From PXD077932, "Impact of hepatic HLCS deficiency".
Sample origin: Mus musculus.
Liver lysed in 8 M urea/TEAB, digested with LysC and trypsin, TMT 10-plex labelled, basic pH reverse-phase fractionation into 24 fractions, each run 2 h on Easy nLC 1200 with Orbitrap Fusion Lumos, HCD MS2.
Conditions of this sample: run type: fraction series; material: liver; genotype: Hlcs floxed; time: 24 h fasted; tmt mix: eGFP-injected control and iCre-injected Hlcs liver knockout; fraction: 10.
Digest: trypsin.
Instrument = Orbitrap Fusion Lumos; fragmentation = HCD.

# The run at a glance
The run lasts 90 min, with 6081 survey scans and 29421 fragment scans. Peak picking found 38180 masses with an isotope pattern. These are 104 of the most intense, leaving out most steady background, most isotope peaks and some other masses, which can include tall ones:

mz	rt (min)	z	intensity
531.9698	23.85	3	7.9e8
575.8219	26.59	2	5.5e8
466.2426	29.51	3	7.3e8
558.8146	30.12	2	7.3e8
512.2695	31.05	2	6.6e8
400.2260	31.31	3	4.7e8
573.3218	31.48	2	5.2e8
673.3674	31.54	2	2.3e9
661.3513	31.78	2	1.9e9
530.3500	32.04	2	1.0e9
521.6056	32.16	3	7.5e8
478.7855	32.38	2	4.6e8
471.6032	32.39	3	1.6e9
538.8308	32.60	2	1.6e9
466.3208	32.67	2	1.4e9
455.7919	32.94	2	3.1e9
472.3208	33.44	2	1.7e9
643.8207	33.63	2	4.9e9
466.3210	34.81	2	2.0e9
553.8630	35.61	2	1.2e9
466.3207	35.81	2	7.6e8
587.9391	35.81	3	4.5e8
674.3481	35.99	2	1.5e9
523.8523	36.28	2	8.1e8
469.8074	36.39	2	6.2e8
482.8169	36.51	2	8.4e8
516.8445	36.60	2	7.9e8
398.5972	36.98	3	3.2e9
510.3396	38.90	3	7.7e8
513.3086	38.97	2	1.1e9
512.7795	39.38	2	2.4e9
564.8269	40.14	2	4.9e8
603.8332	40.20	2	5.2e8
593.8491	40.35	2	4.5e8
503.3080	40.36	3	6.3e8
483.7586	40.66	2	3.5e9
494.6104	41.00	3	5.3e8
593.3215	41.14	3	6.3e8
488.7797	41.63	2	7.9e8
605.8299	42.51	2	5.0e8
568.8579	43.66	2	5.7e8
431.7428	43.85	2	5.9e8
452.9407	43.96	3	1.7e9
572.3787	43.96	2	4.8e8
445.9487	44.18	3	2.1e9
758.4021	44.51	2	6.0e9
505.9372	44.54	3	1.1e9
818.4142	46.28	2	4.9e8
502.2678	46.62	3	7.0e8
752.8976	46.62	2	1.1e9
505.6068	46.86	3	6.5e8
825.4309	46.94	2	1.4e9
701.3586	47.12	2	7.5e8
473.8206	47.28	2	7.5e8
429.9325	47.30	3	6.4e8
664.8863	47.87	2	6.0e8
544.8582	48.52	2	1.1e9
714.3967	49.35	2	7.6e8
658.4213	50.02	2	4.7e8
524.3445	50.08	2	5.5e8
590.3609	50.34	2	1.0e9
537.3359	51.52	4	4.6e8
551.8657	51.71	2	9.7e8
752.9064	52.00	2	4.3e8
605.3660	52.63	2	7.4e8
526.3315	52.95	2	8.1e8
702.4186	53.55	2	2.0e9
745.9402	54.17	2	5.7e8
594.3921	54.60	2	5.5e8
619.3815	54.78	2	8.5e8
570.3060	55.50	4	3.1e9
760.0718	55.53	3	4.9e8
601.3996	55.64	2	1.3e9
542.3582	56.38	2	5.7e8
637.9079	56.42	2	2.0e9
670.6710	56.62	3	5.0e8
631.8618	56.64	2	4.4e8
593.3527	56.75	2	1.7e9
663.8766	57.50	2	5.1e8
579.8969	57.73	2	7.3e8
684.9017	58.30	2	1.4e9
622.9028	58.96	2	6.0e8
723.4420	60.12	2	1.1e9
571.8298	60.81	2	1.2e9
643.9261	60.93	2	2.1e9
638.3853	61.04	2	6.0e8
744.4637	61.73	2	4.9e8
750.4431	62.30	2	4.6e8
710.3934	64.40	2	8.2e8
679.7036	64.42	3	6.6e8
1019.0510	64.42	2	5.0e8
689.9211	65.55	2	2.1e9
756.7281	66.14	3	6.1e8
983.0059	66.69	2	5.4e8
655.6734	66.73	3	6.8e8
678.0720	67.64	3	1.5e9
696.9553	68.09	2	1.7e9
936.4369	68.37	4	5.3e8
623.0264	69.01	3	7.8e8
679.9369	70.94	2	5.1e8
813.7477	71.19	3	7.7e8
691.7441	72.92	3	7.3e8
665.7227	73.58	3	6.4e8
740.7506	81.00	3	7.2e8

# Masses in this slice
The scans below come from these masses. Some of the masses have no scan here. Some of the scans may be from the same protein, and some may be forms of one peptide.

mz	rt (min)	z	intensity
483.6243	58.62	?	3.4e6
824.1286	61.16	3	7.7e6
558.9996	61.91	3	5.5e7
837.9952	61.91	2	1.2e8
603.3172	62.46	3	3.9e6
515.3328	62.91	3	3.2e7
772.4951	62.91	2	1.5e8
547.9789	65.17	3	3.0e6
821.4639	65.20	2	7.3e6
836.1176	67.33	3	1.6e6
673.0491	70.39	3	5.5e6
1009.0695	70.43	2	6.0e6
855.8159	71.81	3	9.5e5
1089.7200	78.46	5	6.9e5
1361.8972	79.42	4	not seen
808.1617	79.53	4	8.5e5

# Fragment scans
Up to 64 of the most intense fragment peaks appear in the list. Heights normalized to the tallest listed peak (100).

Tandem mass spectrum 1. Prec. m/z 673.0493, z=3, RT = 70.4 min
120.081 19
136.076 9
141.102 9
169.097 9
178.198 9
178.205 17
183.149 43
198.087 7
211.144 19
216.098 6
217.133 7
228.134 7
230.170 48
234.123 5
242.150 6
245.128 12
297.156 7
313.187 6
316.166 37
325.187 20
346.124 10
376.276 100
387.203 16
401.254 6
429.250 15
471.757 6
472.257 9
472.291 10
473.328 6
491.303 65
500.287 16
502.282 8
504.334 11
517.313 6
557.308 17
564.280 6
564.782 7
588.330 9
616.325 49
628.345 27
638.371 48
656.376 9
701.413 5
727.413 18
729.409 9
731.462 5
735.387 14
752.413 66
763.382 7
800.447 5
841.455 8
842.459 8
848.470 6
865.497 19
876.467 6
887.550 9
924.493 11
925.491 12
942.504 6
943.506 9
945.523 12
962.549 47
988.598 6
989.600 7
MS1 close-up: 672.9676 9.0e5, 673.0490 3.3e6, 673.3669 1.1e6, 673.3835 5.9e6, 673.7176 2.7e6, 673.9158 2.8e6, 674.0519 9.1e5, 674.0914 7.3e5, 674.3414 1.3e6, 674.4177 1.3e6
Call: APFALQVNTLPLNFDK[TMT6plex], probability 0.99
Assigned peaks: immonium F (120.081) | a2 (141.102) | b2 (169.097) | int LP-CO (183.149) | int NT-H2O (198.087) | int LP (211.144) | int NT (216.098) | int PF-CO (217.133) | int QV (228.134) | cleaved tag (230.170) | int LQ (242.150) | int PF (245.128) | int ALQ (313.187) | b3 (316.166) | int PLN (325.187) | y1 (376.276) | b4 (387.203) | int PFAL (429.250) | int PLNF (472.257) | a5 (472.291) | y2 (491.303) | b5 (500.287) | int PFALQ (557.308) | b6 (628.345) | y3 (638.371) | int PFALQV (656.376) | b7 (727.413) | y4-NH3 (735.387) | y4 (752.413) | b8 (841.455) | y5-NH3 (848.470) | y5 (865.497) | b9-H2O (924.493) | b9-H2O+i (925.491) | b9 (942.504) | y6-NH3 (945.523) | y6 (962.549)

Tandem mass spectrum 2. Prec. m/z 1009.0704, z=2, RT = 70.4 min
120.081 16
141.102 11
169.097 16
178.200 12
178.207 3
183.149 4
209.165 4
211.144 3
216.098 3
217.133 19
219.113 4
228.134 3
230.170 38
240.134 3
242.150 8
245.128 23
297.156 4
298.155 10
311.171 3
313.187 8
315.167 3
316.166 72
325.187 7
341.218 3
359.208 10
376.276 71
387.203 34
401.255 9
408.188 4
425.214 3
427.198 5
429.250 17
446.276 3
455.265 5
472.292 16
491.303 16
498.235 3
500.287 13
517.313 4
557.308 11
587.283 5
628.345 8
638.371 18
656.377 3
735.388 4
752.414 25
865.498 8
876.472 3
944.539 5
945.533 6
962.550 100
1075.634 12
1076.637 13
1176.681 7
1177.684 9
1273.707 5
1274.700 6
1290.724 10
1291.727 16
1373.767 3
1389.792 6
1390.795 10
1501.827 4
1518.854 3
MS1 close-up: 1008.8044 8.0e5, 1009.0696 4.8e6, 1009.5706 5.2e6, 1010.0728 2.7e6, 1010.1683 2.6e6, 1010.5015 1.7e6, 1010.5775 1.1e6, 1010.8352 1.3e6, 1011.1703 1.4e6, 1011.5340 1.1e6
Same neutral mass as scan 1, in a different charge state and at about the same time. Shared peaks include scan 1's b5, b6, y1, y2, y3, y4, y5 and y6.
Call: APFALQVNTLPLNFDK[TMT6plex], probability 0.99
Assigned peaks: immonium F (120.081) | a2 (141.102) | b2 (169.097) | int LP-CO (183.149) | int LP (211.144) | int NT (216.098) | int PF-CO (217.133) | int FA (219.113) | int QV (228.134) | cleaved tag (230.170) | int LQ (242.150) | int PF (245.128) | int VNT-H2O (297.156) | b3-H2O (298.155) | int ALQ (313.187) | int VNT (315.167) | b3 (316.166) | int PLN (325.187) | int LQV (341.218) | a4 (359.208) | y1 (376.276) | b4 (387.203) | int PFAL (429.250) | a5 (472.292) | y2 (491.303) | b5 (500.287) | int PFALQ (557.308) | int PLNFD (587.283) | b6 (628.345) | y3 (638.371) | int PFALQV (656.377) | y4-NH3 (735.388) | y4 (752.414) | y5 (865.498) | y6-H2O (944.539) | y6-NH3 (945.533) | y6 (962.550) | y7 (1075.634) | y7+i (1076.637) | y8 (1176.681) | y8+i (1177.684) | y9-NH3 (1273.707) | y9-NH3+i (1274.700) | y9 (1290.724) | y10 (1389.792) | y10+i (1390.795)

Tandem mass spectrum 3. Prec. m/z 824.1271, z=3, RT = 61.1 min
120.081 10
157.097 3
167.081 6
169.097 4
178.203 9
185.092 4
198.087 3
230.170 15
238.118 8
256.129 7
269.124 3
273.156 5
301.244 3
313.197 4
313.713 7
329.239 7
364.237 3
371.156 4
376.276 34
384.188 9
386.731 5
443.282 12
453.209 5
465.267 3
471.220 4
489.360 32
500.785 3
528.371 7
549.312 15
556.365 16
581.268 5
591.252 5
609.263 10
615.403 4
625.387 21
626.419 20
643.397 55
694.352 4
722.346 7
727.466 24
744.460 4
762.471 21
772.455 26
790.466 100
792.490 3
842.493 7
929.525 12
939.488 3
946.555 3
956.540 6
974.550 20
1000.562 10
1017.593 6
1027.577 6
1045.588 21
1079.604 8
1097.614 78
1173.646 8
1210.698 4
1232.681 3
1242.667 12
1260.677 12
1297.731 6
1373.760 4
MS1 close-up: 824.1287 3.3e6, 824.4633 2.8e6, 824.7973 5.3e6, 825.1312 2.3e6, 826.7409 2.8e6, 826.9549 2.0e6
Call: [TMT6plex]-VNLSFPSAQSLPASDTHLK[TMT6plex], probability 0.99
Assigned peaks: immonium F (120.081) | int PS-CO (157.097) | int PS-H2O (167.081) | int PA (169.097) | int PS (185.092) | cleaved tag (230.170) | int PSA-H2O (238.118) | int PSA (256.129) | a1 (301.244) | y3^2 (313.713) | b1 (329.239) | y4^2 (364.237) | int PASD (371.156) | y1 (376.276) | int PSAQ (384.188) | b2 (443.282) | y6^2 (465.267) | int PSAQS (471.220) | y2 (489.360) | y7^2 (500.785) | a3 (528.371) | y8^2 (549.312) | b3 (556.365) | int PASDTH (609.263) | a4 (615.403) | b4-H2O (625.387) | y3 (626.419) | b4 (643.397) | y4 (727.466) | a5 (762.471) | b5-H2O (772.455) | b5 (790.466) | y5 (842.493) | y6 (929.525) | a7 (946.555) | b7-H2O (956.540) | b7 (974.550) | y7 (1000.562) | a8 (1017.593) | b8-H2O (1027.577) | b8 (1045.588) | y8-H2O (1079.604) | y8 (1097.614) | b9 (1173.646) | y9 (1210.698) | a10 (1232.681) | b10-H2O (1242.667) | b10 (1260.677) | y10 (1297.731) | b11 (1373.760)

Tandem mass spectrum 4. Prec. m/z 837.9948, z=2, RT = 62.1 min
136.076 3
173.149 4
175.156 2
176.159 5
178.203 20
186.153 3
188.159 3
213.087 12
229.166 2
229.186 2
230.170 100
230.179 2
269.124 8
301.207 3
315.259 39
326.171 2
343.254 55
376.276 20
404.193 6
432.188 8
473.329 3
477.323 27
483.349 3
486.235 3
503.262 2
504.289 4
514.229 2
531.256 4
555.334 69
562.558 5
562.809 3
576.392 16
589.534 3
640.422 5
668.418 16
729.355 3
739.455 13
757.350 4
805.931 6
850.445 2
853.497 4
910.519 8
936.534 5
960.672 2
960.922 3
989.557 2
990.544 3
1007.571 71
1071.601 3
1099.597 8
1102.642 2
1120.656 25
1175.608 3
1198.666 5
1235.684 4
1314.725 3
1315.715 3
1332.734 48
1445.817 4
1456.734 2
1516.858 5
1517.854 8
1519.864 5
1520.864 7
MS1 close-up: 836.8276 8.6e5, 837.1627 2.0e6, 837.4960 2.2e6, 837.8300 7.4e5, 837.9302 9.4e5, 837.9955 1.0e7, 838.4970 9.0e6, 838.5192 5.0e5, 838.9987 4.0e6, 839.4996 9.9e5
Call: [TMT6plex]-LPDLPGNYVTK[TMT6plex], probability 0.99
Assigned peaks: immonium Y (136.076) | int PD (213.087) | cleaved tag (230.170) | int PGN (269.124) | a1 (315.259) | int PDL (326.171) | b1 (343.254) | y1 (376.276) | int PGNY (432.188) | y2 (477.323) | y7^2 (504.289) | int PGNYV (531.256) | b3 (555.334) | y3 (576.392) | a4 (640.422) | b4 (668.418) | y4 (739.455) | y5 (853.497) | y6 (910.519) | b7 (936.534) | y7-H2O (989.557) | y7-NH3 (990.544) | y7 (1007.571) | a8 (1071.601) | b8 (1099.597) | y8-H2O (1102.642) | y8 (1120.656) | b9 (1198.666) | y9 (1235.684) | y10-H2O (1314.725) | y10-NH3 (1315.715) | y10 (1332.734)

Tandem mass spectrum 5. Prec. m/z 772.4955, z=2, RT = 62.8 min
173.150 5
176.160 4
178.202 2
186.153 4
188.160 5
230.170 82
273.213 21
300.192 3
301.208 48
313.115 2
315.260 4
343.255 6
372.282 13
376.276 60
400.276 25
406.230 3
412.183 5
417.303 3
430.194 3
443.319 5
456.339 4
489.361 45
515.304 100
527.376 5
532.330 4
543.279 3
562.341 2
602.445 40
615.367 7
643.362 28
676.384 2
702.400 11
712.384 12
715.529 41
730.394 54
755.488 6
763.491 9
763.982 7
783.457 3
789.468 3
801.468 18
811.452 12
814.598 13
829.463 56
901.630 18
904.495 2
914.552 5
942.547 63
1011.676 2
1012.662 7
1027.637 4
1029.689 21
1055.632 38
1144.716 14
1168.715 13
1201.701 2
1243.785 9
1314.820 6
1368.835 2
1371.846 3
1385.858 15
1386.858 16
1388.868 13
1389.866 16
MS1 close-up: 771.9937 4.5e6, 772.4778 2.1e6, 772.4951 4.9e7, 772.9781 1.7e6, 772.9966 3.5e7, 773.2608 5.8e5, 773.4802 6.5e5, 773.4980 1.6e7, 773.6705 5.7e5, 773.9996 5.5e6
Call: [TMT6plex]-AVDQSVLLLK[TMT6plex], probability 0.99
Assigned peaks: cleaved tag (230.170) | a1 (273.213) | int SVL (300.192) | b1 (301.208) | a2 (372.282) | y1 (376.276) | b2 (400.276) | int VDQS (430.194) | y2 (489.361) | b3 (515.304) | y3 (602.445) | a4 (615.367) | b4 (643.362) | a5 (702.400) | b5-H2O (712.384) | y4 (715.529) | b5 (730.394) | precursor-H2O^2 (763.491) | precursor-NH3^2 (763.982) | a6 (801.468) | b6-H2O (811.452) | y5 (814.598) | b6 (829.463) | y6 (901.630) | a7 (914.552) | b7 (942.547) | y7-H2O (1011.676) | y7-NH3 (1012.662) | a8 (1027.637) | y7 (1029.689) | b8 (1055.632) | y8 (1144.716) | b9 (1168.715) | y9 (1243.785)

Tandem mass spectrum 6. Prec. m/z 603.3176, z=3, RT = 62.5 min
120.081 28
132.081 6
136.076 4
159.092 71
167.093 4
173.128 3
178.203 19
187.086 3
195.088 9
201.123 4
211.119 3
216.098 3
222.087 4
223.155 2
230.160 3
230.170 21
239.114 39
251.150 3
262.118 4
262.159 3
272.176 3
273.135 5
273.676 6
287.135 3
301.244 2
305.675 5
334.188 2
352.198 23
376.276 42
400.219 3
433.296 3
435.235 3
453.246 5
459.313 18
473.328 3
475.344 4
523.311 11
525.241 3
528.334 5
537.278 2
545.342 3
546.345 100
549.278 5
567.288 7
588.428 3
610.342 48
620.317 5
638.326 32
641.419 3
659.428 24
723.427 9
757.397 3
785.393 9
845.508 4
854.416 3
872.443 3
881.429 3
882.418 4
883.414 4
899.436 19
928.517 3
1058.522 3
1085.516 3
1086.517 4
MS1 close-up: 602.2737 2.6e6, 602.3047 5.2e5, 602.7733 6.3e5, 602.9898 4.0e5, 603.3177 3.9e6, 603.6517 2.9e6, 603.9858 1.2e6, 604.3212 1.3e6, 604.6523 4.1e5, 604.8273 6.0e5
Call: THITNAFNWLSM[Oxidation]K[TMT6plex], probability 0.99
Assigned peaks: immonium F (120.081) | immonium W (159.092) | int LS-CO (173.128) | int LS (201.123) | a2 (211.119) | int TN (216.098) | int HI-CO (223.155) | y2-CH4SO^2 (230.160) | cleaved tag (230.170) | b2 (239.114) | int HI (251.150) | int FN (262.118) | y2^2 (262.159) | y3-CH4SO^2 (273.676) | int TNA (287.135) | y3^2 (305.675) | b3-H2O (334.188) | b3 (352.198) | y1 (376.276) | int ITNA (400.219) | b4-H2O (435.235) | b4 (453.246) | y2-CH4SO (459.313) | y2 (523.311) | y3-CH4SO (546.345) | b5-H2O (549.278) | b5 (567.288) | y3 (610.342) | b6-H2O (620.317) | b6 (638.326) | y4-CH4SO (659.428) | y4 (723.427) | a7 (757.397) | b7 (785.393) | y5-CH4SO (845.508) | b8-H2O (881.429) | b8-NH3 (882.418) | b8 (899.436) | b9 (1085.516) | b9+i (1086.517)

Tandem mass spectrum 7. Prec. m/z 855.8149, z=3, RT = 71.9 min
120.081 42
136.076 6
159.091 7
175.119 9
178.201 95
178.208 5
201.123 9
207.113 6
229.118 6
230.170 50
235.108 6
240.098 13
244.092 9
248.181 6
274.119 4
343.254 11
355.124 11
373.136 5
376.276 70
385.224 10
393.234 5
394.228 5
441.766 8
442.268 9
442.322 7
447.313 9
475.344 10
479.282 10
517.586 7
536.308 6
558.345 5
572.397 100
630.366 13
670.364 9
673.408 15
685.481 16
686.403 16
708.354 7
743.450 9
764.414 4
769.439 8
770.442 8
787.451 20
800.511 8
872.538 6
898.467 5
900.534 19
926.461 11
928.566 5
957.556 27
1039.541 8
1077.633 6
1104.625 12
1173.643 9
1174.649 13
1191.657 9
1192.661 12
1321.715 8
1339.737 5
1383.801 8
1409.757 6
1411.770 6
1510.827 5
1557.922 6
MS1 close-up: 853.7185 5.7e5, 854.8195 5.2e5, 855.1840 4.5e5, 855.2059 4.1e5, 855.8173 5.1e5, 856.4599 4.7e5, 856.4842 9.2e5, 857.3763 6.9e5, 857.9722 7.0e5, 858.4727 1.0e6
Call: [TMT6plex]-LTNQTLGFSFAVEQDIPVK[TMT6plex], probability 0.99
Assigned peaks: immonium F (120.081) | int VE-CO (201.123) | int FS-CO (207.113) | int VE (229.118) | cleaved tag (230.170) | int FS (235.108) | int QD (244.092) | b1 (343.254) | int EQD-H2O (355.124) | int EQD (373.136) | y1 (376.276) | y2 (475.344) | b3 (558.345) | y3 (572.397) | y4 (685.481) | b4 (686.403) | b5-H2O (769.439) | b5 (787.451) | y5 (800.511) | a6 (872.538) | b6 (900.534) | y6 (928.566) | b7 (957.556) | b8 (1104.625) | b9-H2O (1173.643) | b9 (1191.657) | b9+i (1192.661) | b11 (1409.757)
Probable co-eluting peptide: [TMT6plex]-YWEAFLPEAK[TMT6plex], charge 2, m/z 856.48; its peaks: y2 (447.313) | y4 (673.408) | b3 (708.354) | b5 (926.461) | b6 (1039.541)

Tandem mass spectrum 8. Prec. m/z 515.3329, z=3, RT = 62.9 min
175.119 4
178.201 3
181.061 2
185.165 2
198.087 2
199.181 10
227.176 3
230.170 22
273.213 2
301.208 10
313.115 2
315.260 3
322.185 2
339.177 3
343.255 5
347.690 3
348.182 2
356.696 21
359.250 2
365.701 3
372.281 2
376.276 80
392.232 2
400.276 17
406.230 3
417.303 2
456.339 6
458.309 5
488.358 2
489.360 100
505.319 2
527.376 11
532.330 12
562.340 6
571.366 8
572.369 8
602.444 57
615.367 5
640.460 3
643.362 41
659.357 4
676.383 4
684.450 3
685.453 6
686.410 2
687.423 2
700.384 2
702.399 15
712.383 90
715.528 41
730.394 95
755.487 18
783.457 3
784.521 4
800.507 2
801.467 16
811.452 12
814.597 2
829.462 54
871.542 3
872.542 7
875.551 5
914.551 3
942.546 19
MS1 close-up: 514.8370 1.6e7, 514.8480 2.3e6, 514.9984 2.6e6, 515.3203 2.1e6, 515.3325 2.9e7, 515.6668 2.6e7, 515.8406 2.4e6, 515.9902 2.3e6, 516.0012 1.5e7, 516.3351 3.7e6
The same neutral mass as scan 5, in a different charge state and at about the same time. Shared peaks include scan 5's b5, b6, b7, y1, y2, y3, y4 and y5.
Call: [TMT6plex]-AVDQSVLLLK[TMT6plex], probability 0.99
Assigned peaks: int LL-CO (199.181) | int LL (227.176) | cleaved tag (230.170) | a1 (273.213) | b1 (301.208) | y1-NH3 (359.250) | a2 (372.281) | y1 (376.276) | b2 (400.276) | y2 (489.360) | y3 (602.444) | a4 (615.367) | b4 (643.362) | a5 (702.399) | b5-H2O (712.383) | y4 (715.528) | b5 (730.394) | a6 (801.467) | b6-H2O (811.452) | y5 (814.597) | b6 (829.462) | a7 (914.551) | b7 (942.546)

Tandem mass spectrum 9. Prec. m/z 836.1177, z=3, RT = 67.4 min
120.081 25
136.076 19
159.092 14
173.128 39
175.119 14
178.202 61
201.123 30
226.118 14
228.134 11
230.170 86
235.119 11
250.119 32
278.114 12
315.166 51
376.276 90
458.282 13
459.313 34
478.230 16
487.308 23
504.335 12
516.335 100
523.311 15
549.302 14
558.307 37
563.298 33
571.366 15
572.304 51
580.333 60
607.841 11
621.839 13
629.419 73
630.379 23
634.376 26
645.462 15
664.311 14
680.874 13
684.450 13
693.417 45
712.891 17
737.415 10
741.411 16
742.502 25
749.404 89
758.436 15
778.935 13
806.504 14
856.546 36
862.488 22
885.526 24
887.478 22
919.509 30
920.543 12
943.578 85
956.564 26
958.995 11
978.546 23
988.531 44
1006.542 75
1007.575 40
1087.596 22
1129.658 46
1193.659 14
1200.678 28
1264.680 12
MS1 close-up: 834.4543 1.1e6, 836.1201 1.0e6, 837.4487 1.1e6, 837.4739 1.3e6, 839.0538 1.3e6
Call: [TMT6plex]-GSIFN[Deamidated]LGSHVLSLEQGNM[Oxidation]K[TMT6plex], probability 0.98
Assigned peaks: immonium F (120.081) | cleaved tag (230.170) | y1 (376.276) | a3 (459.313) | b3 (487.308) | y2 (523.311) | b9-H2O^2 (563.298) | b9^2 (572.304) | b10^2 (621.839) | y4-CH4SO (630.379) | b4 (634.376) | b12-H2O^2 (712.891) | b5 (749.404) | y5-CH4SO (758.436) | b6 (862.488) | y6-CH4SO (887.478) | b7 (919.509) | a8 (978.546) | b8-H2O (988.531) | b8 (1006.542) | y8-CH4SO (1087.596) | y9-CH4SO (1200.678) | y9 (1264.680)

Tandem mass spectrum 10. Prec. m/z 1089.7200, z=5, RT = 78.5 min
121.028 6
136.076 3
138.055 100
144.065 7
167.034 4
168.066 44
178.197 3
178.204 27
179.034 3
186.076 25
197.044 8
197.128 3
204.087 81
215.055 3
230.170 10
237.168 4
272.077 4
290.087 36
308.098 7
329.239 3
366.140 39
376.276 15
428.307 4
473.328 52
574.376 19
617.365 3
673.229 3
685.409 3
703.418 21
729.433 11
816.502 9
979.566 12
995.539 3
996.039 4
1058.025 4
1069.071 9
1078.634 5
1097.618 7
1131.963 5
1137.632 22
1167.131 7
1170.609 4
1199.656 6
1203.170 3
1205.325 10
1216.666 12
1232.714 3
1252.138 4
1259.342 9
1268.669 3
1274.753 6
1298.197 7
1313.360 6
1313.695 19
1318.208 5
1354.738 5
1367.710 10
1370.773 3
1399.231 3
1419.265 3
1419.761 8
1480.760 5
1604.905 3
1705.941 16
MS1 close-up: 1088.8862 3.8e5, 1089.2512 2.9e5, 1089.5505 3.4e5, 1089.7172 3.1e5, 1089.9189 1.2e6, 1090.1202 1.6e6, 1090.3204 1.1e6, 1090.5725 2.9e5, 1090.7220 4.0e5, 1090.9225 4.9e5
Call: [TMT6plex]-VVSVDISFRPLN[Glycan:HexNAc4Hex5NeuGc2]ETFPVVYIETPK[TMT6plex], probability 0.90
Assigned peaks: immonium Y (136.076) | oxonium HexNAc fragment (138.055) | oxonium HexNAc fragment (144.065) | oxonium HexNAc-2H2O (168.066) | oxonium HexNAc-H2O (186.076) | int PV (197.128) | oxonium HexNAc (204.087) | cleaved tag (230.170) | y2^2 (237.168) | oxonium NeuGc-H2O (290.087) | oxonium NeuGc (308.098) | b1 (329.239) | oxonium HexHexNAc (366.140) | y1 (376.276) | b2 (428.307) | y2 (473.328) | y3 (574.376) | y4-H2O (685.409) | y4 (703.418) | b5 (729.433) | y5 (816.502) | y6 (979.566) | y7 (1078.634) | Y1^3 (1137.632) | Y2^3 (1205.325) | b9 (1232.714) | Y3^3 (1259.342) | y9 (1274.753) | Y4^3 (1313.360) | Y4^3+i (1313.695) | Y1^2 (1705.941)

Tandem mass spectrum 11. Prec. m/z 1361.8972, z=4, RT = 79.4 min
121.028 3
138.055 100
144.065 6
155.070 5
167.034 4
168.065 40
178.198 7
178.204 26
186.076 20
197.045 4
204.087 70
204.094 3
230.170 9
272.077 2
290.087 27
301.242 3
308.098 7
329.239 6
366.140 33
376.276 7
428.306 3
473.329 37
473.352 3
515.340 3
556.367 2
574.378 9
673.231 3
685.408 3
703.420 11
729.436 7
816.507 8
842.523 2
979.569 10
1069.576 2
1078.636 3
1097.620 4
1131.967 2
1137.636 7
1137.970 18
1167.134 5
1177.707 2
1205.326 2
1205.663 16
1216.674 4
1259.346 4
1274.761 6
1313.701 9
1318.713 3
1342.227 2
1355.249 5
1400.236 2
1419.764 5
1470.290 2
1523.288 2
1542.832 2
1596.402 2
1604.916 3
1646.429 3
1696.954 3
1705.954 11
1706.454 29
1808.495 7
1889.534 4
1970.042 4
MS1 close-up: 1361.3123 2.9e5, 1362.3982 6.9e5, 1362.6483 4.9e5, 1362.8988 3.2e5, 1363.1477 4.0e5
Call: [TMT6plex]-VVSVDISFRPLN[Glycan:HexNAc4Hex5NeuGc2]ETFPVVYIETPK[TMT6plex], probability 0.90
Assigned peaks: oxonium HexNAc fragment (138.055) | oxonium HexNAc fragment (144.065) | oxonium HexNAc-2H2O (168.065) | oxonium HexNAc-H2O (186.076) | oxonium HexNAc (204.087) | cleaved tag (230.170) | oxonium NeuGc-H2O (290.087) | a1 (301.242) | oxonium NeuGc (308.098) | b1 (329.239) | oxonium HexHexNAc (366.140) | y1 (376.276) | b2 (428.306) | y2 (473.329) | b3 (515.340) | y3-H2O (556.367) | y3 (574.378) | y4-H2O (685.408) | y4 (703.420) | b5 (729.436) | y5 (816.507) | b6 (842.523) | y6 (979.569) | y7 (1078.636) | Y1^3 (1137.636) | Y1^3+i (1137.970) | y8 (1177.707) | Y2^3 (1205.326) | Y3^3 (1259.346) | y9 (1274.761) | Y1^2 (1705.954) | Y1^2+i (1706.454)

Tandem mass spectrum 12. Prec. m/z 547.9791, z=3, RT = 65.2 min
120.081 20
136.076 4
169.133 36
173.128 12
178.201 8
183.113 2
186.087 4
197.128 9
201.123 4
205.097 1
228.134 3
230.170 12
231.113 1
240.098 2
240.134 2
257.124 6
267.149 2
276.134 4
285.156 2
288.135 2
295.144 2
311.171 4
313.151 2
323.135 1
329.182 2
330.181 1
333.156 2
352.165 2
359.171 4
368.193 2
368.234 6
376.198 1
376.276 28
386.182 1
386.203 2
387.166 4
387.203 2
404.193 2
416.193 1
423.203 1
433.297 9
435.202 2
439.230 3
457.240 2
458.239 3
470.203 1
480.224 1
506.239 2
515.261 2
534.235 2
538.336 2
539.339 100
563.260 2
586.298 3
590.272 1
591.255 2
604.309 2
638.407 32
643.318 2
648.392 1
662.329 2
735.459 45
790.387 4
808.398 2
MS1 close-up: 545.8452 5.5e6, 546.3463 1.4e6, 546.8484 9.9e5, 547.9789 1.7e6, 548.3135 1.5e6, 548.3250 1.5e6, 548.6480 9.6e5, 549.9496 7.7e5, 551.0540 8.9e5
Call: TVQGAFFGVPVYK[TMT6plex], probability 0.99
Assigned peaks: immonium F (120.081) | immonium Y (136.076) | int VP-CO (169.133) | a2 (173.128) | b2-H2O (183.113) | int QG (186.087) | int VP (197.128) | b2 (201.123) | int FG (205.097) | int VQ (228.134) | cleaved tag (230.170) | int QGA (257.124) | int FF-CO (267.149) | int GAF (276.134) | int VQG (285.156) | int FF (295.144) | b3-H2O (311.171) | b3 (329.182) | int FFG (352.165) | b4-H2O (368.193) | y4^2 (368.234) | y1 (376.276) | b4 (386.203) | int QGAF (404.193) | int GAFF (423.203) | b5-H2O (439.230) | b5 (457.240) | y2 (539.339) | b6-H2O (586.298) | b6 (604.309) | y3 (638.407) | y4 (735.459) | b8-H2O (790.387) | b8 (808.398)

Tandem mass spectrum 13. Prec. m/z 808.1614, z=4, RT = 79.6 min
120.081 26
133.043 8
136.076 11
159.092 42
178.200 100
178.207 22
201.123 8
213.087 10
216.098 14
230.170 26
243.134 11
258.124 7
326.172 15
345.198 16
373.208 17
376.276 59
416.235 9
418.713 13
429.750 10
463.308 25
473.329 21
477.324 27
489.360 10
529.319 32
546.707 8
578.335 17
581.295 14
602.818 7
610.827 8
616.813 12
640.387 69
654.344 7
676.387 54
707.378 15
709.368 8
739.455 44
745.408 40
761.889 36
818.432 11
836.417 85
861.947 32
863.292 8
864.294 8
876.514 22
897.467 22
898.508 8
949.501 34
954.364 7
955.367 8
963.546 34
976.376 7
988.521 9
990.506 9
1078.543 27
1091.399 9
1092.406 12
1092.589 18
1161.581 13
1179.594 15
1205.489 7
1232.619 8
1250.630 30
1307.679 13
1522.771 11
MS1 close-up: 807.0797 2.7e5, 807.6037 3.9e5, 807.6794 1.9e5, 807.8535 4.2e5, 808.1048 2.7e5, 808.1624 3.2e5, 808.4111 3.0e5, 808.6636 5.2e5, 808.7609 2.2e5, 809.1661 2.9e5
Call: [TMT6plex]-N[Deamidated]ALFC[Carbamidomethyl]LETAWASISQSQESHVYTK[TMT6plex], probability 0.99
Assigned peaks: immonium F (120.081) | immonium C(cam) (133.043) | immonium Y (136.076) | immonium W (159.092) | int SI (201.123) | int SQ (216.098) | cleaved tag (230.170) | int LE (243.134) | int AW (258.124) | b1 (345.198) | y1 (376.276) | b2 (416.235) | y2 (477.324) | b3 (529.319) | y8^2 (610.827) | y3 (640.387) | y9^2 (654.344) | b4 (676.387) | y10-H2O^2 (709.368) | y4 (739.455) | y11^2 (761.889) | y12^2 (818.432) | b5 (836.417) | y13^2 (861.947) | y5 (876.514) | y14^2 (897.467) | b6 (949.501) | y6 (963.546) | y15^2 (990.506) | b7 (1078.543) | y7 (1092.589) | b8-H2O (1161.581) | b8 (1179.594) | b9-H2O (1232.619) | b9 (1250.630) | y9 (1307.679) | y11 (1522.771)

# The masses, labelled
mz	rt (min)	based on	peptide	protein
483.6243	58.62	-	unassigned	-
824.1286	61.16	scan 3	[TMT6plex]-VNLSFPSAQSLPASDTHLK[TMT6plex]	Pzp
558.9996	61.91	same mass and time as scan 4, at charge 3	[TMT6plex]-LPDLPGNYVTK[TMT6plex]	Pzp
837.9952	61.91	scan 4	[TMT6plex]-LPDLPGNYVTK[TMT6plex]	Pzp
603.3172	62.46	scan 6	THITNAFNWLSM[Oxidation]K[TMT6plex]	Pzp
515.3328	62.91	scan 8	[TMT6plex]-AVDQSVLLLK[TMT6plex]	Pzp (or a close relative)
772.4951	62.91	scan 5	[TMT6plex]-AVDQSVLLLK[TMT6plex]	Pzp (or a close relative)
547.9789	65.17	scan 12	TVQGAFFGVPVYK[TMT6plex]	Pzp
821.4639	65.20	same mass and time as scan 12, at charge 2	TVQGAFFGVPVYK[TMT6plex]	Pzp
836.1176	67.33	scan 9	[TMT6plex]-GSIFN[Deamidated]LGSHVLSLEQGNM[Oxidation]K[TMT6plex]	Pzp
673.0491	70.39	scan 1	APFALQVNTLPLNFDK[TMT6plex]	Pzp
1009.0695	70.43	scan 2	APFALQVNTLPLNFDK[TMT6plex]	Pzp
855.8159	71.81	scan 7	[TMT6plex]-LTNQTLGFSFAVEQDIPVK[TMT6plex]	Pzp
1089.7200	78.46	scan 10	[TMT6plex]-VVSVDISFRPLN[Glycan:HexNAc4Hex5NeuGc2]ETFPVVYIETPK[TMT6plex]	Pzp
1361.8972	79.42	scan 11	[TMT6plex]-VVSVDISFRPLN[Glycan:HexNAc4Hex5NeuGc2]ETFPVVYIETPK[TMT6plex]	Pzp
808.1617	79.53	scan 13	[TMT6plex]-N[Deamidated]ALFC[Carbamidomethyl]LETAWASISQSQESHVYTK[TMT6plex]	Pzp

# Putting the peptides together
- Scans 1, 2, 3, 4, 5, 6, 7, 8, 9, 10, 11, 12 and 13: 10 peptides of Pregnancy zone protein (Pzp, Q61838). These scans cover residues 146-169, 502-520, 567-585, 598-607, 625-637, 1074-1086, 1136-1159, 1323-1333, 1358-1373 and 1441-1459 of its 1495 residues. 1 of the peptides could also come from a close relative.